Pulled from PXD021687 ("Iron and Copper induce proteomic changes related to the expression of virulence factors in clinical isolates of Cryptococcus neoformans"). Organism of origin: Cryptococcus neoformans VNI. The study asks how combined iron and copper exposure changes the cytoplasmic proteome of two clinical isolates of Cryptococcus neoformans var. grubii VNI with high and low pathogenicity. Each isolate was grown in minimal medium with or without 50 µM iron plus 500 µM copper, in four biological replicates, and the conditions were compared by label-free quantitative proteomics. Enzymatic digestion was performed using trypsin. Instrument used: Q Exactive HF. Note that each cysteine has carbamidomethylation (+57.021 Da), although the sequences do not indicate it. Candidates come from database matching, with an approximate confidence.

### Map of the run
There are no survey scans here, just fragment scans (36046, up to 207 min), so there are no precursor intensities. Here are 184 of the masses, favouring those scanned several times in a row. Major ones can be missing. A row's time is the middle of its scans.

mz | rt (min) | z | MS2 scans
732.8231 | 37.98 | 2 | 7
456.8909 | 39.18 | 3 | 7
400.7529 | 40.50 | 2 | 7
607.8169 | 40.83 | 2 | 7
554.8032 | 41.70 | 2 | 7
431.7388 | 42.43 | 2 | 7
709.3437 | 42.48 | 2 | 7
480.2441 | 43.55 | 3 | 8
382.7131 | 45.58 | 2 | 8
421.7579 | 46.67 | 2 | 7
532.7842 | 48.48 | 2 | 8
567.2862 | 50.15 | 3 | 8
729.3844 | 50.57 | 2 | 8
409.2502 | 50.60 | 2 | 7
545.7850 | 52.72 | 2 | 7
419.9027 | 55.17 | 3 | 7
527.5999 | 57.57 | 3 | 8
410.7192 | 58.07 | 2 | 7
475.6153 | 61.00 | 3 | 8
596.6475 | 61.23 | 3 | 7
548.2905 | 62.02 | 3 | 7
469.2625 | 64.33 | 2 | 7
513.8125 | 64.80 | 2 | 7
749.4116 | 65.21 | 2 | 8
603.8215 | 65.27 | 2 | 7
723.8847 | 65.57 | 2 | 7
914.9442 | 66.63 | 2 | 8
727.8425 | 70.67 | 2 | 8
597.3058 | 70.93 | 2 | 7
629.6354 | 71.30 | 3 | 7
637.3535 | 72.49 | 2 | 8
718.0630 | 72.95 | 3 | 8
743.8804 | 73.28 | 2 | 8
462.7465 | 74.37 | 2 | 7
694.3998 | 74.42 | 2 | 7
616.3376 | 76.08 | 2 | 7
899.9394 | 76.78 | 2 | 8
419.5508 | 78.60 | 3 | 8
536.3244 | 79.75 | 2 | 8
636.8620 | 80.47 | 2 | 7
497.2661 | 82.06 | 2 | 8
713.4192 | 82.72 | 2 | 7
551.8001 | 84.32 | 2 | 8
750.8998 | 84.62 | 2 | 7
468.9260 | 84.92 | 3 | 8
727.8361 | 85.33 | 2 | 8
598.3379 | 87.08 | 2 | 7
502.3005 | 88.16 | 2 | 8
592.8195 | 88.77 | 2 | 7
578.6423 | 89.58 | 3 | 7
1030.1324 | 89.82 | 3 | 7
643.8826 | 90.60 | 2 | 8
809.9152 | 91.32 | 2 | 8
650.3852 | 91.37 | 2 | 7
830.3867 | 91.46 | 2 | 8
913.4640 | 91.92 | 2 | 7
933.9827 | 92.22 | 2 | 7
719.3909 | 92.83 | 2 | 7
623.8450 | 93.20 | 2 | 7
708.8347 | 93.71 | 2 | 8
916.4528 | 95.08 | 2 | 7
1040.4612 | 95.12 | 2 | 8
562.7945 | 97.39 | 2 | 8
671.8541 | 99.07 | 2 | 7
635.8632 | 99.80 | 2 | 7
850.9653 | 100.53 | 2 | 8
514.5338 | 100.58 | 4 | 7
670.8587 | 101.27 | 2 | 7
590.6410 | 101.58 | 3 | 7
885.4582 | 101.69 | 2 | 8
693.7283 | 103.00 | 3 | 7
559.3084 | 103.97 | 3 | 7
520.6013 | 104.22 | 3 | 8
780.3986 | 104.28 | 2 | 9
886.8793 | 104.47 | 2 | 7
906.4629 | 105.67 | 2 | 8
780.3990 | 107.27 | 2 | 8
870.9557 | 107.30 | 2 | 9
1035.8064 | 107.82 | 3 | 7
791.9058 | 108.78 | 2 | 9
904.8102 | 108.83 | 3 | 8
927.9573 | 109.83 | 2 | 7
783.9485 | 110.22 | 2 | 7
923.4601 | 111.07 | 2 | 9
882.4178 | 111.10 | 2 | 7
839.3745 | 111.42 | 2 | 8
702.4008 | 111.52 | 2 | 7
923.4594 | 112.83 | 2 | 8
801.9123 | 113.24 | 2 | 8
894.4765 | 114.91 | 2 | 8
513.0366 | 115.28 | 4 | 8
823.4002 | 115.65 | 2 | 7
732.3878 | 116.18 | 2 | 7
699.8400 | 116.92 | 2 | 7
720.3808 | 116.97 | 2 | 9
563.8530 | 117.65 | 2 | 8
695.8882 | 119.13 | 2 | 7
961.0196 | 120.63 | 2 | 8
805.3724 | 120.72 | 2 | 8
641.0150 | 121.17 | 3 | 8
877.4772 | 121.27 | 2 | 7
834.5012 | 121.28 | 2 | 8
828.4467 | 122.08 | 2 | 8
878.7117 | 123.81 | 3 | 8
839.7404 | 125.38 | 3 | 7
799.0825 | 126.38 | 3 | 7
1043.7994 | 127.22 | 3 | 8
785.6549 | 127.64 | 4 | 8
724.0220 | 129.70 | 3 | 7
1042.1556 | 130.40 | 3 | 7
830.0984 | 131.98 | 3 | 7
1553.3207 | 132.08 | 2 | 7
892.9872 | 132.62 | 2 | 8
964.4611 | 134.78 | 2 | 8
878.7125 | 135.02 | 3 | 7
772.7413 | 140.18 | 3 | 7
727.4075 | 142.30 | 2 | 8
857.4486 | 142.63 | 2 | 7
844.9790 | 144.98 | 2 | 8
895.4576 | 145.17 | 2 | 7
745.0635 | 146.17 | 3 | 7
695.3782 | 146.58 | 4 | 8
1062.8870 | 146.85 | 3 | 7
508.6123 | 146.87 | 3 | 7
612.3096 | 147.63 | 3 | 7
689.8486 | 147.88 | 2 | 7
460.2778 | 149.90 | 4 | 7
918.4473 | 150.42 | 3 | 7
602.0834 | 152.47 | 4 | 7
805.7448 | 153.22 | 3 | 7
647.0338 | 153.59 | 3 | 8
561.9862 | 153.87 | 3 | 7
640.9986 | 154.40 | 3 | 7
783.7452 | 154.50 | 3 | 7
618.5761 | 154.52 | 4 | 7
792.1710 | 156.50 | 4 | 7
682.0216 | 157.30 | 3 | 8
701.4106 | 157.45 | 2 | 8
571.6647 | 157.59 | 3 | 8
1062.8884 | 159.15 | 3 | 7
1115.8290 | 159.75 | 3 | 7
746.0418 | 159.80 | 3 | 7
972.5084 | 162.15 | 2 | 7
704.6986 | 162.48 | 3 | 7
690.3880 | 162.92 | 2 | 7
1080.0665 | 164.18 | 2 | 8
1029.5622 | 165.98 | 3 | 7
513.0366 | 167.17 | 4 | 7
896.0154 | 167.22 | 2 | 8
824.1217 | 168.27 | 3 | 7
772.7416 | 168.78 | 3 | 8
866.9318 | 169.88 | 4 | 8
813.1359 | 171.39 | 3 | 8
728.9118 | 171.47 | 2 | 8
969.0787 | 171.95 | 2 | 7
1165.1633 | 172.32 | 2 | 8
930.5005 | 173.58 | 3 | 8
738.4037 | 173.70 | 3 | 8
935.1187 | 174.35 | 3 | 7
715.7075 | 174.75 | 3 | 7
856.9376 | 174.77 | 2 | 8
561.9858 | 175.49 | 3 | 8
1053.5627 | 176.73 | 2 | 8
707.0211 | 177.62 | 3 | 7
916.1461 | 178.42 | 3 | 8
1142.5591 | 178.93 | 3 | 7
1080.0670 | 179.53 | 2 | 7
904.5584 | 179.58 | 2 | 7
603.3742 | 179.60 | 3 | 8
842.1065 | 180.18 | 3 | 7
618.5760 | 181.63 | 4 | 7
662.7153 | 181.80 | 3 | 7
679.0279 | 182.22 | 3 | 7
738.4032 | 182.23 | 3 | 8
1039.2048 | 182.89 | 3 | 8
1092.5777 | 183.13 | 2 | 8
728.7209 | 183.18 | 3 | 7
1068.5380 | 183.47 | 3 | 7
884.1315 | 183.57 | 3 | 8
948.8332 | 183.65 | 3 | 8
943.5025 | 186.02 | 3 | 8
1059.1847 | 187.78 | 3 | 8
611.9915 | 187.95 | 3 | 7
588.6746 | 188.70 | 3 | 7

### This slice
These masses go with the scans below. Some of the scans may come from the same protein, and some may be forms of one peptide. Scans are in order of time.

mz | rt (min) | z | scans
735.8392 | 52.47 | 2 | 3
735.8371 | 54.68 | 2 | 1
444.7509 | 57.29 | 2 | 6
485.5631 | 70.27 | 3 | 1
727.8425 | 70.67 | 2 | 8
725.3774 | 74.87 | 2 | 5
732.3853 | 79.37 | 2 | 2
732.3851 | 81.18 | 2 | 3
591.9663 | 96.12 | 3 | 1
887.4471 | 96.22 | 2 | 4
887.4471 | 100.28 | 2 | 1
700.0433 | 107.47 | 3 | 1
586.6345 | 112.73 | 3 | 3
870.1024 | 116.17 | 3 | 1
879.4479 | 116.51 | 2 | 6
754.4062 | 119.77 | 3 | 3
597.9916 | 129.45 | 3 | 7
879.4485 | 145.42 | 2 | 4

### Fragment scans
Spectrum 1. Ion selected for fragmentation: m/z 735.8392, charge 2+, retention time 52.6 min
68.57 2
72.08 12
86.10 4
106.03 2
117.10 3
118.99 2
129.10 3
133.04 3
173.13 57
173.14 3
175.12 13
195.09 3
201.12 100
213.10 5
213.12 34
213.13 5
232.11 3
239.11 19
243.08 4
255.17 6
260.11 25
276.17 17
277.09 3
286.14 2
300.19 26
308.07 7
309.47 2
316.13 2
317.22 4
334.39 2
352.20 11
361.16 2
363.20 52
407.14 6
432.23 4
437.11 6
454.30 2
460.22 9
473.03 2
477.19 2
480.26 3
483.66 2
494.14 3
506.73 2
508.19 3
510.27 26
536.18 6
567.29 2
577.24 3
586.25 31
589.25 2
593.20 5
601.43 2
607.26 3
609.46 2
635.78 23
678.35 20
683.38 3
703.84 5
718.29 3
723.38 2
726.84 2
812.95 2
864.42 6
Match: TVVCM(ox)EGPAFSTR
Assignment confidence: firm
Source protein: S-methyl-5'-thioadenosine phosphorylase (CNAG_00165, J9VDD8)
Fragment assignments: 72.08 = imm V, 133.04 = imm C(cam), 173.13 = a2+, 175.12 = y1+, 201.12 = b2+, 232.11 = internal-VC-CO, 260.11 = internal-VC, 276.17 = y2+, 277.09 = internal-M(ox)E, 300.19 = b3+, 308.07 = internal-CM(ox), 363.20 = y3+, 407.14 = internal-VCM(ox), 432.23 = a4+, 437.11 = internal-CM(ox)E, 460.22 = b4+, 494.14 = internal-CM(ox)EG, 510.27 = y4+, 536.18 = internal-VCM(ox)E, 577.24 = y10-H2O++, 586.25 = y10++, 589.25 = b5-H2O+, 607.26 = b5+, 635.78 = y11++, 678.35 = y6+, 703.84 = p-CH4SO++, 718.29 = b6-H2O+, 726.84 = p-H2O++, 864.42 = y8+

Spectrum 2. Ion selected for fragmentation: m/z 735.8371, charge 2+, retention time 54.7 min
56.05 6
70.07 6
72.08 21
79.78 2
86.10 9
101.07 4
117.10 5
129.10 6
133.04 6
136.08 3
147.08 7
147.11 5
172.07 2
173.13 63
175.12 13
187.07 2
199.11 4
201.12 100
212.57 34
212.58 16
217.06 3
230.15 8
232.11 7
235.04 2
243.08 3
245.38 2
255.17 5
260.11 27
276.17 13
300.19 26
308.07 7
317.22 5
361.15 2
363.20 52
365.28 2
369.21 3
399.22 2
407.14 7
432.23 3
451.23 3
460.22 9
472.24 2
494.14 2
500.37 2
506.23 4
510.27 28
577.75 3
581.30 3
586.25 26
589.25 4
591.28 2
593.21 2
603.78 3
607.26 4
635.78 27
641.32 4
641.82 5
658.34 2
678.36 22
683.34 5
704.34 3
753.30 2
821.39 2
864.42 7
Same precursor as scan 1, but 2 min later. Recurring here: that scan's y1+, y2+, y3+, y4+, y6+, y8+, y10++ and y11++.
Match: TVVCM(ox)EGPAFSTR
Assignment confidence: firm
Source protein: S-methyl-5'-thioadenosine phosphorylase (CNAG_00165, J9VDD8)
Fragment assignments: 70.07 = imm P, 72.08 = imm V, 133.04 = imm C(cam), 173.13 = a2+, 175.12 = y1+, 187.07 = internal-EG, 201.12 = b2+, 232.11 = internal-VC-CO, 260.11 = internal-VC, 276.17 = y2+, 300.19 = b3+, 308.07 = internal-CM(ox), 363.20 = y3+, 407.14 = internal-VCM(ox), 432.23 = a4+, 460.22 = b4+, 494.14 = internal-CM(ox)EG, 506.23 = y9++, 510.27 = y4+, 581.30 = y5+, 586.25 = y10++, 589.25 = b5-H2O+, 603.78 = y11-CH4SO++, 607.26 = b5+, 635.78 = y11++, 678.36 = y6+, 864.42 = y8+

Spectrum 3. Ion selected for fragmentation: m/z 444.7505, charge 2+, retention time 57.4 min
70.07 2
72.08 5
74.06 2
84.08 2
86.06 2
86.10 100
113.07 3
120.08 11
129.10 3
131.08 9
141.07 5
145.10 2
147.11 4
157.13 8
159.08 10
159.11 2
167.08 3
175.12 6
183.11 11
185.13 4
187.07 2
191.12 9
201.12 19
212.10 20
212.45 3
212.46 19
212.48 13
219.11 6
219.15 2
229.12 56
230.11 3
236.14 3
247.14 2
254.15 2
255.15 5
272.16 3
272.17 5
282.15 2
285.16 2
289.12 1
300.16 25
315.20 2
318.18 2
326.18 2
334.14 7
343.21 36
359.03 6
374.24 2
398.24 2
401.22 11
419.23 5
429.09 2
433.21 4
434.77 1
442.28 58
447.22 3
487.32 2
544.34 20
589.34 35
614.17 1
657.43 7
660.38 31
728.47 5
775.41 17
Match: LN(deam)AFVAPR
Assignment confidence: firm
Source protein: S-methyl-5'-thioadenosine phosphorylase (CNAG_00165, J9VDD8)
Fragment assignments: 70.07 = imm P, 72.08 = imm V, 86.10 = imm L/I, 120.08 = imm F, 159.08 = internal-N(deam)A-CO, 175.12 = y1+, 187.07 = internal-N(deam)A, 191.12 = internal-AF-CO, 201.12 = a2+, 219.11 = internal-AF, 219.15 = internal-FV-CO, 229.12 = b2+, 247.14 = internal-FV, 255.15 = y2-NH3+, 272.16 = a3+, 272.17 = y2+, 282.15 = b3-H2O+, 300.16 = b3+, 318.18 = internal-AFV, 326.18 = y3-NH3+, 334.14 = internal-N(deam)AF, 343.21 = y3+, 419.23 = a4+, 433.21 = internal-N(deam)AFV, 442.28 = y4+, 447.22 = b4+, 589.34 = y5+, 660.38 = y6+, 775.41 = y7+

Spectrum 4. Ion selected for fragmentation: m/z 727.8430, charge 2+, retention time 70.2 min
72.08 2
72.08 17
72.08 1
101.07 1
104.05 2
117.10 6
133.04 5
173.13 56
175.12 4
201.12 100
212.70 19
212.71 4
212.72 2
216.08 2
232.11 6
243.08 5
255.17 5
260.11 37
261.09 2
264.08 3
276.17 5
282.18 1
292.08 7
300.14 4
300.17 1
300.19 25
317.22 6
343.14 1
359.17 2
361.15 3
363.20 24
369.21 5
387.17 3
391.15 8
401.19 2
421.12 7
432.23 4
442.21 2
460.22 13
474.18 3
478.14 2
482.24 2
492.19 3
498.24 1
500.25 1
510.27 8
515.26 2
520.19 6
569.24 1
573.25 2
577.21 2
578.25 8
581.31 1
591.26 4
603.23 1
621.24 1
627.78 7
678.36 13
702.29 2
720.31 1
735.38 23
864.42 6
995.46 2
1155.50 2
Relative to scan 2, the neutral mass is about 15.99 Da lighter. Recurring here: that scan's b4+, y1+, y2+, y3+, y4+, y5+, y6+ and y8+. Moved by the same mass, divided by the ion's charge: that scan's b5+ to 591.26, y9++ to 498.24, y10++ to 578.25, y11++ to 627.78.
Match: TVVCMEGPAFSTR
Assignment confidence: firm
Source protein: S-methyl-5'-thioadenosine phosphorylase (CNAG_00165, J9VDD8)
Fragment assignments: 72.08 = imm V, 104.05 = imm M, 133.04 = imm C(cam), 173.13 = a2+, 175.12 = y1+, 201.12 = b2+, 232.11 = internal-VC-CO, 243.08 = internal-ME-H2O, 260.11 = internal-VC, 261.09 = internal-ME, 264.08 = internal-CM-CO, 276.17 = y2+, 282.18 = b3-H2O+, 292.08 = internal-CM, 300.19 = b3+, 359.17 = internal-VVC, 363.20 = y3+, 391.15 = internal-VCM, 421.12 = internal-CME, 432.23 = a4+, 442.21 = b4-H2O+, 460.22 = b4+, 478.14 = internal-CMEG, 498.24 = y9++, 510.27 = y4+, 520.19 = internal-VCME, 569.24 = y10-H2O++, 573.25 = b5-H2O+, 578.25 = y10++, 581.31 = y5+, 591.26 = b5+, 627.78 = y11++, 678.36 = y6+, 702.29 = b6-H2O+, 720.31 = b6+, 735.38 = y7+, 864.42 = y8+, 995.46 = y9+, 1155.50 = y10+

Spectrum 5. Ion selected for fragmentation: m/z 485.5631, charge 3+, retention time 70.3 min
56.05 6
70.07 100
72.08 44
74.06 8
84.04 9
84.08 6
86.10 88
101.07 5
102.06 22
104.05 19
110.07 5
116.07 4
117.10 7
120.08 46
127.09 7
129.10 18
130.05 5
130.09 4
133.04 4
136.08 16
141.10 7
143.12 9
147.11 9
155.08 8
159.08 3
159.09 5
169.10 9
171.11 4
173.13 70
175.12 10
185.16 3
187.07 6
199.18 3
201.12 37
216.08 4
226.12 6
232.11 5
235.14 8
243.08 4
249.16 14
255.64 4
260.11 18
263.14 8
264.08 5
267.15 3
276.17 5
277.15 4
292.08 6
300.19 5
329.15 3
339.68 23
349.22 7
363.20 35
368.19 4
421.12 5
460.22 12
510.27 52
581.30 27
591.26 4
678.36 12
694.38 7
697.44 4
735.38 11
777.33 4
The same neutral mass as scan 4, in a different charge state and at about the same time. Recurring here: scan 4's b5+, y1+, y2+, y3+, y4+, y5+, y6+ and y7+.
Match: TVVCMEGPAFSTR
Assignment confidence: firm
Source protein: S-methyl-5'-thioadenosine phosphorylase (CNAG_00165, J9VDD8)
Fragment assignments: 70.07 = imm P, 72.08 = imm V, 74.06 = a1+, 84.04 = imm E-H2O, 102.06 = imm E, 104.05 = imm M, 120.08 = imm F, 127.09 = internal-GP-CO, 133.04 = imm C(cam), 141.10 = internal-PA-CO, 155.08 = internal-GP, 159.08 = internal-EG-CO, 169.10 = internal-PA, 173.13 = a2+, 175.12 = y1+, 187.07 = internal-EG, 201.12 = b2+, 226.12 = internal-GPA, 232.11 = internal-VC-CO, 255.64 = y4++, 260.11 = internal-VC, 264.08 = internal-CM-CO, 276.17 = y2+, 292.08 = internal-CM, 300.19 = b3+, 339.68 = y6++, 363.20 = y3+, 368.19 = y7++, 421.12 = internal-CME, 460.22 = b4+, 510.27 = y4+, 581.30 = y5+, 591.26 = b5+, 678.36 = y6+, 735.38 = y7+, 777.33 = b7+

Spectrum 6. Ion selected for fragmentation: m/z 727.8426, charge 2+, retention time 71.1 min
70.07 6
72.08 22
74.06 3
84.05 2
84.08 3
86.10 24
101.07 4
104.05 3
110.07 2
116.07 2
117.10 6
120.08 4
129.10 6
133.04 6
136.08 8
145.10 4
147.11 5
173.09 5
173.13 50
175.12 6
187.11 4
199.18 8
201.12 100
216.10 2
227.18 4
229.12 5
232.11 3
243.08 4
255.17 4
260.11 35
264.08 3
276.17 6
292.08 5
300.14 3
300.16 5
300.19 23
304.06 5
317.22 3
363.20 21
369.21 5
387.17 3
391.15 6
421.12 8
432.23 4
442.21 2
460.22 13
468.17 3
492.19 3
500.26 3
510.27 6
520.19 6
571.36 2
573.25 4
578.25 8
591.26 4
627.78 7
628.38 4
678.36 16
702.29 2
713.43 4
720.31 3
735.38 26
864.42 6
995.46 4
Same precursor as scan 4. The peaks in common include scan 4's y3+, y4+, y6+, y7+, y8+, y9+, y10++ and y11++.
Match: TVVCMEGPAFSTR
Assignment confidence: firm
Source protein: S-methyl-5'-thioadenosine phosphorylase (CNAG_00165, J9VDD8)
Fragment assignments: 70.07 = imm P, 72.08 = imm V, 74.06 = a1+, 84.05 = imm E-H2O, 104.05 = imm M, 120.08 = imm F, 133.04 = imm C(cam), 173.13 = a2+, 175.12 = y1+, 201.12 = b2+, 232.11 = internal-VC-CO, 260.11 = internal-VC, 264.08 = internal-CM-CO, 276.17 = y2+, 292.08 = internal-CM, 300.19 = b3+, 363.20 = y3+, 391.15 = internal-VCM, 421.12 = internal-CME, 432.23 = a4+, 442.21 = b4-H2O+, 460.22 = b4+, 510.27 = y4+, 520.19 = internal-VCME, 573.25 = b5-H2O+, 578.25 = y10++, 591.26 = b5+, 627.78 = y11++, 678.36 = y6+, 702.29 = b6-H2O+, 720.31 = b6+, 735.38 = y7+, 864.42 = y8+, 995.46 = y9+

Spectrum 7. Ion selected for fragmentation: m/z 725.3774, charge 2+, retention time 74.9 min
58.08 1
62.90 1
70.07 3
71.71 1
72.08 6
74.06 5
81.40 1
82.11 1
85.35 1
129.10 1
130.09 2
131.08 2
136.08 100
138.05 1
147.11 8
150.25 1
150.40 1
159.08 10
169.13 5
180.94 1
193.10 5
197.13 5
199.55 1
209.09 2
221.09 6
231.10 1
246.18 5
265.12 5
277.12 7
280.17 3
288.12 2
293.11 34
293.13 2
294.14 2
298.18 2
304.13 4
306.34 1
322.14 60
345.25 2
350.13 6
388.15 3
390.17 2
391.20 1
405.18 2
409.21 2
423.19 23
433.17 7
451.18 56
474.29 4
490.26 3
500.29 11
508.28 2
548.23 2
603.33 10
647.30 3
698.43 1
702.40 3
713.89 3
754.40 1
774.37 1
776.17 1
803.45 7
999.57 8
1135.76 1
Match: TGYEPVTVEEVVK
Assignment confidence: firm
Source protein: S-methyl-5'-thioadenosine phosphorylase (CNAG_00165, J9VDD8)
Fragment assignments: 70.07 = imm P, 72.08 = imm V, 74.06 = a1+, 129.10 = y1-H2O+, 130.09 = y1-NH3+, 131.08 = a2+, 136.08 = imm Y, 147.11 = y1+, 159.08 = b2+, 169.13 = internal-PV-CO, 193.10 = internal-GY-CO, 197.13 = internal-PV, 221.09 = internal-GY, 246.18 = y2+, 265.12 = internal-YE-CO, 280.17 = internal-PVT-H2O, 293.11 = internal-YE, 294.14 = a3+, 298.18 = internal-PVT, 304.13 = b3-H2O+, 322.14 = b3+, 345.25 = y3+, 350.13 = internal-GYE, 390.17 = internal-YEP, 423.19 = a4+, 433.17 = b4-H2O+, 451.18 = b4+, 474.29 = y4+, 500.29 = y9++, 548.23 = b5+, 603.33 = y5+, 647.30 = b6+, 702.40 = y6+, 803.45 = y7+, 999.57 = y9+

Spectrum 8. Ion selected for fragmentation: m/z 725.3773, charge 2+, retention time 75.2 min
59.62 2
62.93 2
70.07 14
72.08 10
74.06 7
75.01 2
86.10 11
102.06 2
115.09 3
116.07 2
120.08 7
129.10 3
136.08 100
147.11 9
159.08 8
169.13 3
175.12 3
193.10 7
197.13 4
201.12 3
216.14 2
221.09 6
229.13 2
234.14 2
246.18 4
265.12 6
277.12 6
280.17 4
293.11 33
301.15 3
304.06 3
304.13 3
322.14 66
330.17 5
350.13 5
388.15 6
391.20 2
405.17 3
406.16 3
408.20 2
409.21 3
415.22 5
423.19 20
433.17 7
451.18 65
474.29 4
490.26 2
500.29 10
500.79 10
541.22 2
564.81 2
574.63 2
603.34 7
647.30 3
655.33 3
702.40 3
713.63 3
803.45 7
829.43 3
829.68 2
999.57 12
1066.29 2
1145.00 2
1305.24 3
Same precursor as scan 7 and at about the same time. Shared peaks include scan 7's y1+, y2+, y4+, y5+, y6+, y7+, y9+ and y9++.
Match: TGYEPVTVEEVVK
Assignment confidence: firm
Source protein: S-methyl-5'-thioadenosine phosphorylase (CNAG_00165, J9VDD8)
Fragment assignments: 70.07 = imm P, 72.08 = imm V, 74.06 = a1+, 102.06 = imm E, 129.10 = y1-H2O+, 136.08 = imm Y, 147.11 = y1+, 159.08 = b2+, 169.13 = internal-PV-CO, 193.10 = internal-GY-CO, 197.13 = internal-PV, 201.12 = internal-VT, 221.09 = internal-GY, 246.18 = y2+, 265.12 = internal-YE-CO, 293.11 = internal-YE, 304.13 = b3-H2O+, 322.14 = b3+, 330.17 = internal-TVE, 350.13 = internal-GYE, 423.19 = a4+, 433.17 = b4-H2O+, 451.18 = b4+, 474.29 = y4+, 500.29 = y9++, 500.79 = y9++ isotope, 564.81 = y10++, 603.34 = y5+, 647.30 = b6+, 655.33 = internal-PVTVEE, 702.40 = y6+, 803.45 = y7+, 999.57 = y9+

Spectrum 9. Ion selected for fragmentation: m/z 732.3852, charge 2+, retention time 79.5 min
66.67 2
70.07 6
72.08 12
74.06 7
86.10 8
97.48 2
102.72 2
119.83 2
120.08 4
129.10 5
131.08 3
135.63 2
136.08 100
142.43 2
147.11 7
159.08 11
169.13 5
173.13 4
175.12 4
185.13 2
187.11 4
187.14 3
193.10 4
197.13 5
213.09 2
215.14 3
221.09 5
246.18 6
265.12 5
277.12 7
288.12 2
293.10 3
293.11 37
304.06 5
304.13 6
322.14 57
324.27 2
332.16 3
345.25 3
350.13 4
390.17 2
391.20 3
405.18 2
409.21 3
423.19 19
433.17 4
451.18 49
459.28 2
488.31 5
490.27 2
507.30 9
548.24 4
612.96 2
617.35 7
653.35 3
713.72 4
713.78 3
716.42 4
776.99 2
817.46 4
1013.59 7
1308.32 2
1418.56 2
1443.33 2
Against scan 7, this peptide measures about 14.02 Da heavier. Recurring here: that scan's b2+, b3+, b4+, b5+, y1+, y2+ and y3+. Moved by the same mass: scan 7's y4+ to 488.31, y5+ to 617.35, y6+ to 716.42, y7+ to 817.46, y9+ to 1013.59.
Match: TGYEPVTVEE(me)VVK
Assignment confidence: good
Source protein: S-methyl-5'-thioadenosine phosphorylase (CNAG_00165, J9VDD8)
Fragment assignments: 70.07 = imm P, 72.08 = imm V, 74.06 = a1+, 129.10 = y1-H2O+, 131.08 = a2+, 136.08 = imm Y, 147.11 = y1+, 159.08 = b2+, 169.13 = internal-PV-CO, 193.10 = internal-GY-CO, 197.13 = internal-PV, 221.09 = internal-GY, 246.18 = y2+, 265.12 = internal-YE-CO, 293.11 = internal-YE, 304.13 = b3-H2O+, 322.14 = b3+, 345.25 = y3+, 350.13 = internal-GYE, 390.17 = internal-YEP, 423.19 = a4+, 433.17 = b4-H2O+, 451.18 = b4+, 488.31 = y4+, 507.30 = y9++, 548.24 = b5+, 617.35 = y5+, 653.35 = y11++, 716.42 = y6+, 817.46 = y7+, 1013.59 = y9+

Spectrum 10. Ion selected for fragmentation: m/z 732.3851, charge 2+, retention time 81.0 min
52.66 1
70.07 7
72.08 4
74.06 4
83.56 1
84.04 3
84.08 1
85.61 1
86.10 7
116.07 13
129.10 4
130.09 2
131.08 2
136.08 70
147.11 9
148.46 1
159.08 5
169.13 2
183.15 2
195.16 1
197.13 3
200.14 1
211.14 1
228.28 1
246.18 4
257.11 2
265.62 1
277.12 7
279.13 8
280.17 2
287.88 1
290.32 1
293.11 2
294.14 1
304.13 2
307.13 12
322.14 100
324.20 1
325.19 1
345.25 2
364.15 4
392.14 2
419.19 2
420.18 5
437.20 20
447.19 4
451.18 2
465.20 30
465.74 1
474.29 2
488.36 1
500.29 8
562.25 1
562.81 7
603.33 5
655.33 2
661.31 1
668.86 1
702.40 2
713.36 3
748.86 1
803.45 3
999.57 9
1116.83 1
The same precursor as scan 9, but 2 min later. A modification may sit on another residue here, which would move the fragments between the two sites. Shared peaks include that scan's b2+, b3+, y1+, y2+ and y3+.
Match: TGYE(me)PVTVEEVVK
Assignment confidence: good
Source protein: S-methyl-5'-thioadenosine phosphorylase (CNAG_00165, J9VDD8)
Fragment assignments: 70.07 = imm P, 72.08 = imm V, 74.06 = a1+, 84.04 = imm E-H2O, 84.08 = imm K-NH3, 129.10 = y1-H2O+, 130.09 = y1-NH3+, 131.08 = a2+, 136.08 = imm Y, 147.11 = y1+, 159.08 = b2+, 169.13 = internal-PV-CO, 197.13 = internal-PV, 246.18 = y2+, 279.13 = internal-YE(me)-CO, 294.14 = a3+, 304.13 = b3-H2O+, 307.13 = internal-YE(me), 322.14 = b3+, 345.25 = y3+, 364.15 = internal-GYE(me), 437.20 = a4+, 447.19 = b4-H2O+, 465.20 = b4+, 474.29 = y4+, 500.29 = y9++, 562.25 = b5+, 562.81 = y10-H2O++, 603.33 = y5+, 655.33 = internal-PVTVEE, 661.31 = b6+, 702.40 = y6+, 803.45 = y7+, 999.57 = y9+

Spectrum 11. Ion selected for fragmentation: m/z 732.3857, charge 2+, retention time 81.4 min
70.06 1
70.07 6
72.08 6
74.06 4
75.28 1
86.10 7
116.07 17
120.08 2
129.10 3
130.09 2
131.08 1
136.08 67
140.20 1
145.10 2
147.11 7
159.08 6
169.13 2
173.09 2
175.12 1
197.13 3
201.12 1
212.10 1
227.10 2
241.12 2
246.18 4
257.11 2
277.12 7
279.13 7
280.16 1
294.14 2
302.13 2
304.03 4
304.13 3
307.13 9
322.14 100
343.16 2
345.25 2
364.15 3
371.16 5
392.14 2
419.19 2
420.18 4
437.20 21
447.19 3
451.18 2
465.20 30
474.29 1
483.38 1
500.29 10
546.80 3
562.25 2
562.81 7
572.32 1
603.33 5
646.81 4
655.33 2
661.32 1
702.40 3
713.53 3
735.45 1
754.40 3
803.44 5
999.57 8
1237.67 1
Same precursor as scan 9, but 2 min later. A modification may sit on another residue here, which would move the fragments between the two sites. Recurring here: scan 9's b2+, b3+, y1+, y2+ and y3+.
Match: TGYE(me)PVTVEEVVK
Assignment confidence: good
Source protein: S-methyl-5'-thioadenosine phosphorylase (CNAG_00165, J9VDD8)
Fragment assignments: 70.07 = imm P, 72.08 = imm V, 74.06 = a1+, 129.10 = y1-H2O+, 130.09 = y1-NH3+, 131.08 = a2+, 136.08 = imm Y, 147.11 = y1+, 159.08 = b2+, 169.13 = internal-PV-CO, 197.13 = internal-PV, 201.12 = internal-VT, 241.12 = internal-E(me)P, 246.18 = y2+, 279.13 = internal-YE(me)-CO, 294.14 = a3+, 304.13 = b3-H2O+, 307.13 = internal-YE(me), 322.14 = b3+, 345.25 = y3+, 364.15 = internal-GYE(me), 437.20 = a4+, 447.19 = b4-H2O+, 465.20 = b4+, 474.29 = y4+, 500.29 = y9++, 562.25 = b5+, 562.81 = y10-H2O++, 603.33 = y5+, 655.33 = internal-PVTVEE, 661.32 = b6+, 702.40 = y6+, 803.44 = y7+, 999.57 = y9+

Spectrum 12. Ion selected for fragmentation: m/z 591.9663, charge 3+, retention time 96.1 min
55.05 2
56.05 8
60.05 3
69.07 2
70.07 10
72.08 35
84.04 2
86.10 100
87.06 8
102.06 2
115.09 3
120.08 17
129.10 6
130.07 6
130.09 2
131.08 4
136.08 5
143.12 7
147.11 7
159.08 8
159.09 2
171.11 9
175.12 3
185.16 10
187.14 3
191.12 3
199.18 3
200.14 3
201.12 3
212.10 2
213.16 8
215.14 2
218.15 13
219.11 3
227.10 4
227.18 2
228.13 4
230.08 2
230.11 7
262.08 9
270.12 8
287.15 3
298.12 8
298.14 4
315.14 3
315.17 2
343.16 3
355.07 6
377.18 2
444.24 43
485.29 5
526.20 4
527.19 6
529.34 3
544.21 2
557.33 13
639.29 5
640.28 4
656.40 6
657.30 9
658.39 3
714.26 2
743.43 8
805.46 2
Match: QWGGDIINM(ox)SVIPEAK
Assignment confidence: firm
Source protein: S-methyl-5'-thioadenosine phosphorylase (CNAG_00165, J9VDD8)
Fragment assignments: 60.05 = imm S, 70.07 = imm P, 72.08 = imm V, 84.04 = imm E-H2O, 86.10 = imm L/I, 87.06 = imm N, 102.06 = imm E, 129.10 = y1-H2O+, 130.09 = y1-NH3+, 147.11 = y1+, 159.09 = imm W, 185.16 = internal-VI-CO, 199.18 = internal-II-CO, 200.14 = y2-H2O+, 201.12 = y2-NH3+, 213.16 = internal-VI, 218.15 = y2+, 227.10 = internal-PE, 227.18 = internal-II, 228.13 = internal-IN, 230.08 = internal-GGD, 262.08 = internal-NM(ox), 287.15 = a2+, 298.12 = b2-NH3+, 298.14 = internal-PEA, 315.14 = b2+, 343.16 = internal-GGDI, 444.24 = y4+, 526.20 = b5-H2O+, 527.19 = b5-NH3+, 544.21 = b5+, 557.33 = y5+, 639.29 = b6-H2O+, 640.28 = b6-NH3+, 656.40 = y6+, 657.30 = b6+, 743.43 = y7+

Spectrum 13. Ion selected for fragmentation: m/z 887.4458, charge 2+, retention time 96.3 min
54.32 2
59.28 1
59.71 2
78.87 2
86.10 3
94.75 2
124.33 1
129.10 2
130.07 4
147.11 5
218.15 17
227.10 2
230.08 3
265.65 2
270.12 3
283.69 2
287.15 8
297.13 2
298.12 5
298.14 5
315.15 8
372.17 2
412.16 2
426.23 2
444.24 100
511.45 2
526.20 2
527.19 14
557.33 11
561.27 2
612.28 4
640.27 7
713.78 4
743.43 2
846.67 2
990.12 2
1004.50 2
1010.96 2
Same neutral mass as scan 12, at another charge and at about the same time. The peaks in common include scan 12's b2+, y1+, y2+, y4+, y5+ and y7+.
Match: QWGGDIINM(ox)SVIPEAK
Assignment confidence: firm
Source protein: S-methyl-5'-thioadenosine phosphorylase (CNAG_00165, J9VDD8)
Fragment assignments: 86.10 = imm L/I, 129.10 = y1-H2O+, 147.11 = y1+, 218.15 = y2+, 227.10 = internal-PE, 230.08 = internal-GGD, 287.15 = a2+, 297.13 = b2-H2O+, 298.12 = b2-NH3+, 298.14 = internal-PEA, 315.15 = b2+, 372.17 = b3+, 412.16 = b4-NH3+, 426.23 = y4-H2O+, 444.24 = y4+, 526.20 = b5-H2O+, 527.19 = b5-NH3+, 557.33 = y5+, 640.27 = b6-NH3+, 743.43 = y7+, 1004.50 = y9+

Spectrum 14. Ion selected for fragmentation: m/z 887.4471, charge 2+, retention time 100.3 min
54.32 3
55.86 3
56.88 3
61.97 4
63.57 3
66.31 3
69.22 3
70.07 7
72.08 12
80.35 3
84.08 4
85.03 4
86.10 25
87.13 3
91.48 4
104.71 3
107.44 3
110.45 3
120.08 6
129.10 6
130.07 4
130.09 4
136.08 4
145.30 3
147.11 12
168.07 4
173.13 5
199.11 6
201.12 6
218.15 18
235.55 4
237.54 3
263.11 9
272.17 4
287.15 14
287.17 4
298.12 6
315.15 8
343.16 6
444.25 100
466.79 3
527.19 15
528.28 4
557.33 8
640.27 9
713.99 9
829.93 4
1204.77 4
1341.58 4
Same neutral mass as scan 12, at another charge, but 4 min later. Recurring here: scan 12's b2+, y1+, y2+, y4+ and y5+.
Match: QWGGDIINM(ox)SVIPEAK
Assignment confidence: good
Source protein: S-methyl-5'-thioadenosine phosphorylase (CNAG_00165, J9VDD8)
Fragment assignments: 70.07 = imm P, 72.08 = imm V, 84.08 = imm K-NH3, 86.10 = imm L/I, 129.10 = y1-H2O+, 130.09 = y1-NH3+, 147.11 = y1+, 201.12 = y2-NH3+, 218.15 = y2+, 287.15 = a2+, 298.12 = b2-NH3+, 315.15 = b2+, 343.16 = internal-GGDI, 444.25 = y4+, 527.19 = b5-NH3+, 557.33 = y5+, 640.27 = b6-NH3+

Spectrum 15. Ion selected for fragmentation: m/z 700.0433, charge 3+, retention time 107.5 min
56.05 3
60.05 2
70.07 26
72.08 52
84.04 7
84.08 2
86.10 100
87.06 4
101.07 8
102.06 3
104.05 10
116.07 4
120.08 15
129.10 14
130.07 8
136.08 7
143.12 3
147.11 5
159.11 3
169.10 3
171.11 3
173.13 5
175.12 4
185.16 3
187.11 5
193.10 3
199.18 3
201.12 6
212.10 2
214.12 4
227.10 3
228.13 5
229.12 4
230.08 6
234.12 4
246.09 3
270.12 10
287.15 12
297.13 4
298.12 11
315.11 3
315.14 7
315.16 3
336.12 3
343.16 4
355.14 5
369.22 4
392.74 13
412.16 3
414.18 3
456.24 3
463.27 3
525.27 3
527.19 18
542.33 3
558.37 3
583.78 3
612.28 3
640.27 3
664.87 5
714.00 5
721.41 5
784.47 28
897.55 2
Match: QWGGDIINMSVIPEAKLAR
Assignment confidence: good
Source protein: S-methyl-5'-thioadenosine phosphorylase (CNAG_00165, J9VDD8)
Fragment assignments: 60.05 = imm S, 70.07 = imm P, 72.08 = imm V, 84.04 = imm E-H2O, 84.08 = imm K-NH3, 86.10 = imm L/I, 87.06 = imm N, 101.07 = a1+, 102.06 = imm E, 104.05 = imm M, 159.11 = internal-SV-CO, 169.10 = internal-SV-H2O, 175.12 = y1+, 187.11 = internal-SV, 201.12 = internal-DI-CO, 227.10 = internal-PE, 228.13 = internal-IN, 229.12 = internal-DI, 230.08 = internal-GGD, 246.09 = internal-NM, 287.15 = a2+, 297.13 = b2-H2O+, 298.12 = b2-NH3+, 315.14 = b2+, 343.16 = internal-GGDI, 355.14 = b3-NH3+, 392.74 = y7++, 412.16 = b4-NH3+, 456.24 = internal-DIIN, 527.19 = b5-NH3+, 542.33 = y10++, 558.37 = y5+, 640.27 = b6-NH3+, 664.87 = y12++, 721.41 = y13++, 784.47 = y7+, 897.55 = y8+

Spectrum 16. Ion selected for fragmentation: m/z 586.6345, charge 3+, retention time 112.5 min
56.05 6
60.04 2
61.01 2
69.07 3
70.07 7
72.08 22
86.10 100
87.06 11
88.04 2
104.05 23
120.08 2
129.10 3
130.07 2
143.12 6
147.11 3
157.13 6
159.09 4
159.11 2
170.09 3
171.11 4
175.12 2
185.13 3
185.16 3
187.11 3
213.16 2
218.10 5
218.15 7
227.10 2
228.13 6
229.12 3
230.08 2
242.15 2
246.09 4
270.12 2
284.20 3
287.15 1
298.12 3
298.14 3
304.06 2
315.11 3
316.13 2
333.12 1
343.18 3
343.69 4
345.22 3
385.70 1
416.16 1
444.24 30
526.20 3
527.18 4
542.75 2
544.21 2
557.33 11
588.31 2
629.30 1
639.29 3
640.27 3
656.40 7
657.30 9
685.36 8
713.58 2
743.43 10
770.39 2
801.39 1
Relative to scan 13, the neutral mass is about 16.00 Da lighter. Recurring here: that scan's y1+, y2+, y4+, y5+ and y7+.
Match: QWGGDIINMSVIPEAK
Assignment confidence: firm
Source protein: S-methyl-5'-thioadenosine phosphorylase (CNAG_00165, J9VDD8)
Fragment assignments: 60.04 = imm S, 70.07 = imm P, 72.08 = imm V, 86.10 = imm L/I, 87.06 = imm N, 88.04 = imm D, 104.05 = imm M, 129.10 = y1-H2O+, 147.11 = y1+, 159.09 = imm W, 159.11 = internal-SV-CO, 185.16 = internal-VI-CO, 187.11 = internal-SV, 213.16 = internal-VI, 218.10 = internal-NM-CO, 218.15 = y2+, 227.10 = internal-PE, 228.13 = internal-IN, 229.12 = internal-DI, 230.08 = internal-GGD, 246.09 = internal-NM, 287.15 = a2+, 298.12 = b2-NH3+, 298.14 = internal-PEA, 315.11 = internal-NMS-H2O, 333.12 = internal-NMS, 416.16 = internal-WGGD, 444.24 = y4+, 526.20 = b5-H2O+, 527.18 = b5-NH3+, 544.21 = b5+, 557.33 = y5+, 629.30 = a6+, 639.29 = b6-H2O+, 640.27 = b6-NH3+, 656.40 = y6+, 657.30 = b6+, 743.43 = y7+, 770.39 = b7+
Apparently also in the isolation window: GLIWEGSVLDPNEGIR [z=3] - 171.11 = b2+, 175.12 = y1+, 284.20 = b3+, 345.22 = y3+, 588.31 = y5+, 685.36 = y6+

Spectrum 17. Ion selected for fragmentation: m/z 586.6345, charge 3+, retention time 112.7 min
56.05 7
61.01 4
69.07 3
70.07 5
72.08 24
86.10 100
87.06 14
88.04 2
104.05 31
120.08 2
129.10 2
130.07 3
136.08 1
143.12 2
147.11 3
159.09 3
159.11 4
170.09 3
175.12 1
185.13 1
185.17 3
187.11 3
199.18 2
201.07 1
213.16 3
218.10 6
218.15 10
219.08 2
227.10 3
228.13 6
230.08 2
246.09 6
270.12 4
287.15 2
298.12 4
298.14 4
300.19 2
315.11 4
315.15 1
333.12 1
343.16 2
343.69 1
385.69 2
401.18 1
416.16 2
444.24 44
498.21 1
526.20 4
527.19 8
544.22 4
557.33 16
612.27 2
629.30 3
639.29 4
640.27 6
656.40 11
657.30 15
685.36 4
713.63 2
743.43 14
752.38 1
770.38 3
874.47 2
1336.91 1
The same precursor as scan 16 and at about the same time. Shared peaks include scan 16's b6+, b7+, y1+, y2+, y4+, y5+, y6+ and y7+.
Match: QWGGDIINMSVIPEAK
Assignment confidence: firm
Source protein: S-methyl-5'-thioadenosine phosphorylase (CNAG_00165, J9VDD8)
Fragment assignments: 70.07 = imm P, 72.08 = imm V, 86.10 = imm L/I, 87.06 = imm N, 88.04 = imm D, 104.05 = imm M, 129.10 = y1-H2O+, 147.11 = y1+, 159.09 = imm W, 159.11 = internal-SV-CO, 185.17 = internal-VI-CO, 187.11 = internal-SV, 201.07 = internal-MS-H2O, 213.16 = internal-VI, 218.10 = internal-NM-CO, 218.15 = y2+, 219.08 = internal-MS, 227.10 = internal-PE, 228.13 = internal-IN, 230.08 = internal-GGD, 246.09 = internal-NM, 287.15 = a2+, 298.12 = b2-NH3+, 298.14 = internal-PEA, 300.19 = internal-SVI, 315.11 = internal-NMS-H2O, 315.15 = b2+, 333.12 = internal-NMS, 343.16 = internal-GGDI, 416.16 = internal-WGGD, 444.24 = y4+, 526.20 = b5-H2O+, 527.19 = b5-NH3+, 544.22 = b5+, 557.33 = y5+, 629.30 = a6+, 639.29 = b6-H2O+, 640.27 = b6-NH3+, 656.40 = y6+, 657.30 = b6+, 685.36 = y13-NH3++, 743.43 = y7+, 752.38 = b7-H2O+, 770.38 = b7+, 874.47 = y8+

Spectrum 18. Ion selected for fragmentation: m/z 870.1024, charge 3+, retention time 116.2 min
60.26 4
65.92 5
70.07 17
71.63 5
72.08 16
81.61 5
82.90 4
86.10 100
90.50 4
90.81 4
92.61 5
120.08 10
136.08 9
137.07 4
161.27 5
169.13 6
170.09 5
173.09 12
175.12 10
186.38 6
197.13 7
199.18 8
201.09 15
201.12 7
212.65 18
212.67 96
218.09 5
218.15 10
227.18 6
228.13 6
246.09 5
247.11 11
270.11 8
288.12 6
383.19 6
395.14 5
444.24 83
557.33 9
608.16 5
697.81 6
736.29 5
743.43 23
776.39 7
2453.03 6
Compared with scan 16, the neutral mass is about 850.40 Da heavier. Recurring here: scan 16's y2+, y4+, y5+ and y7+.
Match: AESLMYRQWGGDIINMSVIPEAK
Assignment confidence: good
Source protein: S-methyl-5'-thioadenosine phosphorylase (CNAG_00165, J9VDD8)
Fragment assignments: 70.07 = imm P, 72.08 = imm V, 86.10 = imm L/I, 136.08 = imm Y, 173.09 = a2+, 199.18 = internal-II-CO, 201.09 = b2+, 201.12 = y2-NH3+, 218.09 = internal-NM-CO, 218.15 = y2+, 227.18 = internal-II, 228.13 = internal-IN, 246.09 = internal-NM, 270.11 = b3-H2O+, 288.12 = b3+, 383.19 = b4-H2O+, 444.24 = y4+, 557.33 = y5+, 697.81 = b12++, 743.43 = y7+

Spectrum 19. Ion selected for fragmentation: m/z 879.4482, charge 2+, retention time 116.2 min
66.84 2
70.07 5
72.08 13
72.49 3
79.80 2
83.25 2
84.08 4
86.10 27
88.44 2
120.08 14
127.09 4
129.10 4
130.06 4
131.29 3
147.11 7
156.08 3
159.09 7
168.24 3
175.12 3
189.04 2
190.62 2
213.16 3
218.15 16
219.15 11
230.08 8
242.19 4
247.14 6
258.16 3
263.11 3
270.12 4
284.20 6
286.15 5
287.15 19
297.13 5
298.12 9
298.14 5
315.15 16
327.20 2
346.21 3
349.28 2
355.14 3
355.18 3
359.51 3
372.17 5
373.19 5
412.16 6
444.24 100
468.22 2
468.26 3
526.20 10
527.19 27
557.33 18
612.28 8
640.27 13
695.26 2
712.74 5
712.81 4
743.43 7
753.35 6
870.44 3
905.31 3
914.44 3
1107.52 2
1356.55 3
The same neutral mass as scan 16, at another charge, but 4 min later. Shared peaks include scan 16's y1+, y2+, y4+, y5+ and y7+.
Match: QWGGDIINMSVIPEAK
Assignment confidence: good
Source protein: S-methyl-5'-thioadenosine phosphorylase (CNAG_00165, J9VDD8)
Fragment assignments: 70.07 = imm P, 72.08 = imm V, 84.08 = imm K-NH3, 86.10 = imm L/I, 129.10 = y1-H2O+, 147.11 = y1+, 159.09 = imm W, 213.16 = internal-VI, 218.15 = y2+, 230.08 = internal-GGD, 287.15 = a2+, 297.13 = b2-H2O+, 298.12 = b2-NH3+, 298.14 = internal-PEA, 315.15 = b2+, 355.14 = b3-NH3+, 372.17 = b3+, 412.16 = b4-NH3+, 444.24 = y4+, 526.20 = b5-H2O+, 527.19 = b5-NH3+, 557.33 = y5+, 640.27 = b6-NH3+, 743.43 = y7+, 753.35 = b7-NH3+, 870.44 = p-H2O++

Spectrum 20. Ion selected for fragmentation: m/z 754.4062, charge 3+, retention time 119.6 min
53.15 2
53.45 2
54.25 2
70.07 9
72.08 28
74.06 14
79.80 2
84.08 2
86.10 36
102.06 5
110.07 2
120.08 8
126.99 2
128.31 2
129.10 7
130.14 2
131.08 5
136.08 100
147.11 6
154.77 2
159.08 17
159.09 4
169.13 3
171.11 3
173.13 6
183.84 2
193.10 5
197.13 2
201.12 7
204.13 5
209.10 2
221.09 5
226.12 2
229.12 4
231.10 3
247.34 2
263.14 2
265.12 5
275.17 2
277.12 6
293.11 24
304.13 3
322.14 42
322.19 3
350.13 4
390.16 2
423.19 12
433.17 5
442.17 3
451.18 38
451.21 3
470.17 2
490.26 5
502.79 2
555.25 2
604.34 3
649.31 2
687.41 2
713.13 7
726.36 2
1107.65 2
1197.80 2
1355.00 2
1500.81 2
Compared with scan 7, this peptide measures about 811.46 Da heavier. The peaks in common include that scan's b2+, b3+, b4+ and y1+.
Match: TGYEPVTVEEVVKVLQTNAGK
Assignment confidence: good
Source protein: S-methyl-5'-thioadenosine phosphorylase (CNAG_00165, J9VDD8)
Fragment assignments: 70.07 = imm P, 72.08 = imm V, 74.06 = y1++, 84.08 = imm K-NH3, 86.10 = imm L/I, 102.06 = imm E, 129.10 = y1-H2O+, 131.08 = a2+, 136.08 = imm Y, 147.11 = y1+, 159.08 = b2+, 169.13 = internal-PV-CO, 173.13 = internal-VT-CO, 193.10 = internal-GY-CO, 197.13 = internal-PV, 201.12 = internal-VT, 204.13 = y2+, 221.09 = internal-GY, 229.12 = internal-VE, 265.12 = internal-YE-CO, 275.17 = y3+, 293.11 = internal-YE, 304.13 = b3-H2O+, 322.14 = b3+, 350.13 = internal-GYE, 390.16 = internal-YEP, 423.19 = a4+, 433.17 = b4-H2O+, 451.18 = b4+, 490.26 = y5+

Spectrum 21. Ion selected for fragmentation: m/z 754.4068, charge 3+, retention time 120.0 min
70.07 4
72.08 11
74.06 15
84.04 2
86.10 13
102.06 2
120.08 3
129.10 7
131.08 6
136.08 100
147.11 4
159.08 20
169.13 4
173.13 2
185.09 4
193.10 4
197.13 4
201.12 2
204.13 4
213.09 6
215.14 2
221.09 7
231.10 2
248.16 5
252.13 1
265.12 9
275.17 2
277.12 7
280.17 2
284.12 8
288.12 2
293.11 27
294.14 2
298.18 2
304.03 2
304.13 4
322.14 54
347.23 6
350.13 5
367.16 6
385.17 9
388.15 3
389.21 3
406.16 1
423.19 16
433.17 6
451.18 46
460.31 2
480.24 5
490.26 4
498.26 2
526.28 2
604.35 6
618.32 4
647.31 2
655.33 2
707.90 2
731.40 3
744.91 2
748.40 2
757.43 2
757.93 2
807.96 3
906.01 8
The same precursor as scan 20 and at about the same time. Shared peaks include that scan's b2+, b3+, b4+, y1+, y1++, y2+, y3+ and y5+.
Match: TGYEPVTVEEVVKVLQTNAGK
Assignment confidence: firm
Source protein: S-methyl-5'-thioadenosine phosphorylase (CNAG_00165, J9VDD8)
Fragment assignments: 70.07 = imm P, 72.08 = imm V, 74.06 = y1++, 84.04 = imm E-H2O, 86.10 = imm L/I, 102.06 = imm E, 129.10 = y1-H2O+, 131.08 = a2+, 136.08 = imm Y, 147.11 = y1+, 159.08 = b2+, 169.13 = internal-PV-CO, 173.13 = internal-VT-CO, 193.10 = internal-GY-CO, 197.13 = internal-PV, 201.12 = internal-VT, 204.13 = y2+, 221.09 = internal-GY, 265.12 = internal-YE-CO, 275.17 = y3+, 280.17 = internal-PVT-H2O, 293.11 = internal-YE, 294.14 = a3+, 298.18 = internal-PVT, 304.13 = b3-H2O+, 322.14 = b3+, 350.13 = internal-GYE, 389.21 = y4+, 423.19 = a4+, 433.17 = b4-H2O+, 451.18 = b4+, 490.26 = y5+, 526.28 = internal-PVTVE, 618.32 = y6+, 647.31 = b6+, 655.33 = internal-PVTVEE, 707.90 = y13++, 731.40 = y7+, 748.40 = p-H2O+++, 757.43 = y14++, 757.93 = y14++ isotope, 807.96 = y15++, 906.01 = y17++
Apparently also in the isolation window: DPATLSNYLAIVTK [z=2] - 213.09 = b2+, 248.16 = y2+, 284.12 = b3+, 347.23 = y3+, 385.17 = b4+, 460.31 = y4+, 498.26 = b5+

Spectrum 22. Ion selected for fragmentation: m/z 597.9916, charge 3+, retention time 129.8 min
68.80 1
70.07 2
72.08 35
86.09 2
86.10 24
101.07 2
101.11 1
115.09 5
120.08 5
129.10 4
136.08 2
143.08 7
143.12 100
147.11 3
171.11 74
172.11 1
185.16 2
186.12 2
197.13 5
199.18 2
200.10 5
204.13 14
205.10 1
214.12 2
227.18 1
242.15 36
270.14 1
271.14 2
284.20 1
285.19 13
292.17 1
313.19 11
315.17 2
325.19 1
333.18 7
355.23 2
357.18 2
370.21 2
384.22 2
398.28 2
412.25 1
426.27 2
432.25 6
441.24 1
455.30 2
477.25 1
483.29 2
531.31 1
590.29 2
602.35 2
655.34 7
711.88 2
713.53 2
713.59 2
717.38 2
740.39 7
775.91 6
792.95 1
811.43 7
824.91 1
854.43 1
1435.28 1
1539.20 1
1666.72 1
Match: AVAAGILQDVHDAVVEGK
Assignment confidence: firm
Source protein: S-methyl-5'-thioadenosine phosphorylase (CNAG_00165, J9VDD8)
Fragment assignments: 72.08 = imm V, 86.10 = imm L/I, 101.07 = imm Q, 101.11 = imm K, 115.09 = internal-AA-CO, 129.10 = y1-H2O+, 143.08 = internal-AA, 143.12 = a2+, 147.11 = y1+, 171.11 = b2+, 186.12 = y2-H2O+, 199.18 = internal-IL-CO, 200.10 = internal-AAG, 204.13 = y2+, 227.18 = internal-IL, 242.15 = b3+, 284.20 = internal-GIL, 285.19 = a4+, 313.19 = b4+, 315.17 = y3-H2O+, 333.18 = y3+, 355.23 = internal-ILQ, 357.18 = internal-LQD, 370.21 = b5+, 412.25 = internal-GILQ, 432.25 = y4+, 455.30 = a6+, 477.25 = y9++, 483.29 = b6+, 531.31 = y5+, 590.29 = y11-NH3++, 602.35 = y6+, 655.34 = y12++, 711.88 = y13++, 717.38 = y7+, 740.39 = y14++, 775.91 = y15++, 811.43 = y16++, 854.43 = y8+

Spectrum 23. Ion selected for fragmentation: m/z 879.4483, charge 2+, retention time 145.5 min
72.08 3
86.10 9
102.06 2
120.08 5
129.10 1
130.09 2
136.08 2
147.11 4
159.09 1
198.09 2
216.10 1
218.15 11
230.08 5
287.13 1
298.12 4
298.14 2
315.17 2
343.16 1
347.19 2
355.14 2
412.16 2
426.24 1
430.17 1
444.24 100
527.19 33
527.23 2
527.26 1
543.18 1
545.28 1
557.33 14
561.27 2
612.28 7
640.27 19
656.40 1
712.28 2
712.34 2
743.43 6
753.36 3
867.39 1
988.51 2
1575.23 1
Same precursor as scan 19, but 29 min later. Recurring here: scan 19's y1+, y2+, y4+, y5+ and y7+.
Match: QWGGDIINMSVIPEAK
Assignment confidence: firm
Source protein: S-methyl-5'-thioadenosine phosphorylase (CNAG_00165, J9VDD8)
Fragment assignments: 72.08 = imm V, 86.10 = imm L/I, 102.06 = imm E, 129.10 = y1-H2O+, 130.09 = y1-NH3+, 147.11 = y1+, 159.09 = imm W, 218.15 = y2+, 230.08 = internal-GGD, 298.12 = b2-NH3+, 298.14 = internal-PEA, 343.16 = internal-GGDI, 347.19 = y3+, 355.14 = b3-NH3+, 412.16 = b4-NH3+, 426.24 = y4-H2O+, 444.24 = y4+, 527.19 = b5-NH3+, 557.33 = y5+, 640.27 = b6-NH3+, 656.40 = y6+, 743.43 = y7+, 753.36 = b7-NH3+, 867.39 = b8-NH3+, 988.51 = y9+

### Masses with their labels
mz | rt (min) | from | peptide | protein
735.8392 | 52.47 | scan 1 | TVVCM(ox)EGPAFSTR | S-methyl-5'-thioadenosine phosphorylase (J9VDD8)
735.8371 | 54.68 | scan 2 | TVVCM(ox)EGPAFSTR | S-methyl-5'-thioadenosine phosphorylase (J9VDD8)
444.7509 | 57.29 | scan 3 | LN(deam)AFVAPR | S-methyl-5'-thioadenosine phosphorylase (J9VDD8)
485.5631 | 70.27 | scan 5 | TVVCMEGPAFSTR | S-methyl-5'-thioadenosine phosphorylase (J9VDD8)
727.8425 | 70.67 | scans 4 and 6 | TVVCMEGPAFSTR | S-methyl-5'-thioadenosine phosphorylase (J9VDD8)
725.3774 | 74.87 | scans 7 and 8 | TGYEPVTVEEVVK | S-methyl-5'-thioadenosine phosphorylase (J9VDD8)
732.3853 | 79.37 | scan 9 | TGYEPVTVEE(me)VVK | S-methyl-5'-thioadenosine phosphorylase (J9VDD8)
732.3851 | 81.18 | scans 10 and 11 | TGYE(me)PVTVEEVVK | S-methyl-5'-thioadenosine phosphorylase (J9VDD8)
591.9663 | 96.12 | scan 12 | QWGGDIINM(ox)SVIPEAK | S-methyl-5'-thioadenosine phosphorylase (J9VDD8)
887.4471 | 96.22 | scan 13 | QWGGDIINM(ox)SVIPEAK | S-methyl-5'-thioadenosine phosphorylase (J9VDD8)
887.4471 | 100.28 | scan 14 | QWGGDIINM(ox)SVIPEAK | S-methyl-5'-thioadenosine phosphorylase (J9VDD8)
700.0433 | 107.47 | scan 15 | QWGGDIINMSVIPEAKLAR | S-methyl-5'-thioadenosine phosphorylase (J9VDD8)
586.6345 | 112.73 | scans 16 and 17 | QWGGDIINMSVIPEAK | S-methyl-5'-thioadenosine phosphorylase (J9VDD8)
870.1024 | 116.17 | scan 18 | AESLMYRQWGGDIINMSVIPEAK | S-methyl-5'-thioadenosine phosphorylase (J9VDD8)
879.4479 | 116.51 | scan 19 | QWGGDIINMSVIPEAK | S-methyl-5'-thioadenosine phosphorylase (J9VDD8)
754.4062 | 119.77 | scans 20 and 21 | TGYEPVTVEEVVKVLQTNAGK | S-methyl-5'-thioadenosine phosphorylase (J9VDD8)
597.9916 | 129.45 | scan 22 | AVAAGILQDVHDAVVEGK | S-methyl-5'-thioadenosine phosphorylase (J9VDD8)
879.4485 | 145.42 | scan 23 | QWGGDIINMSVIPEAK | S-methyl-5'-thioadenosine phosphorylase (J9VDD8)

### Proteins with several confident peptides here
- Scans 1, 2, 3, 4, 5, 6, 7, 8, 9, 10, 11, 12, 13, 14, 15, 16, 17, 18, 19, 20, 21, 22 and 23: 8 peptides of S-methyl-5'-thioadenosine phosphorylase (CNAG_00165, J9VDD8). These scans cover residues 171-178, 196-234, 254-274 and 277-294 of its 331 residues.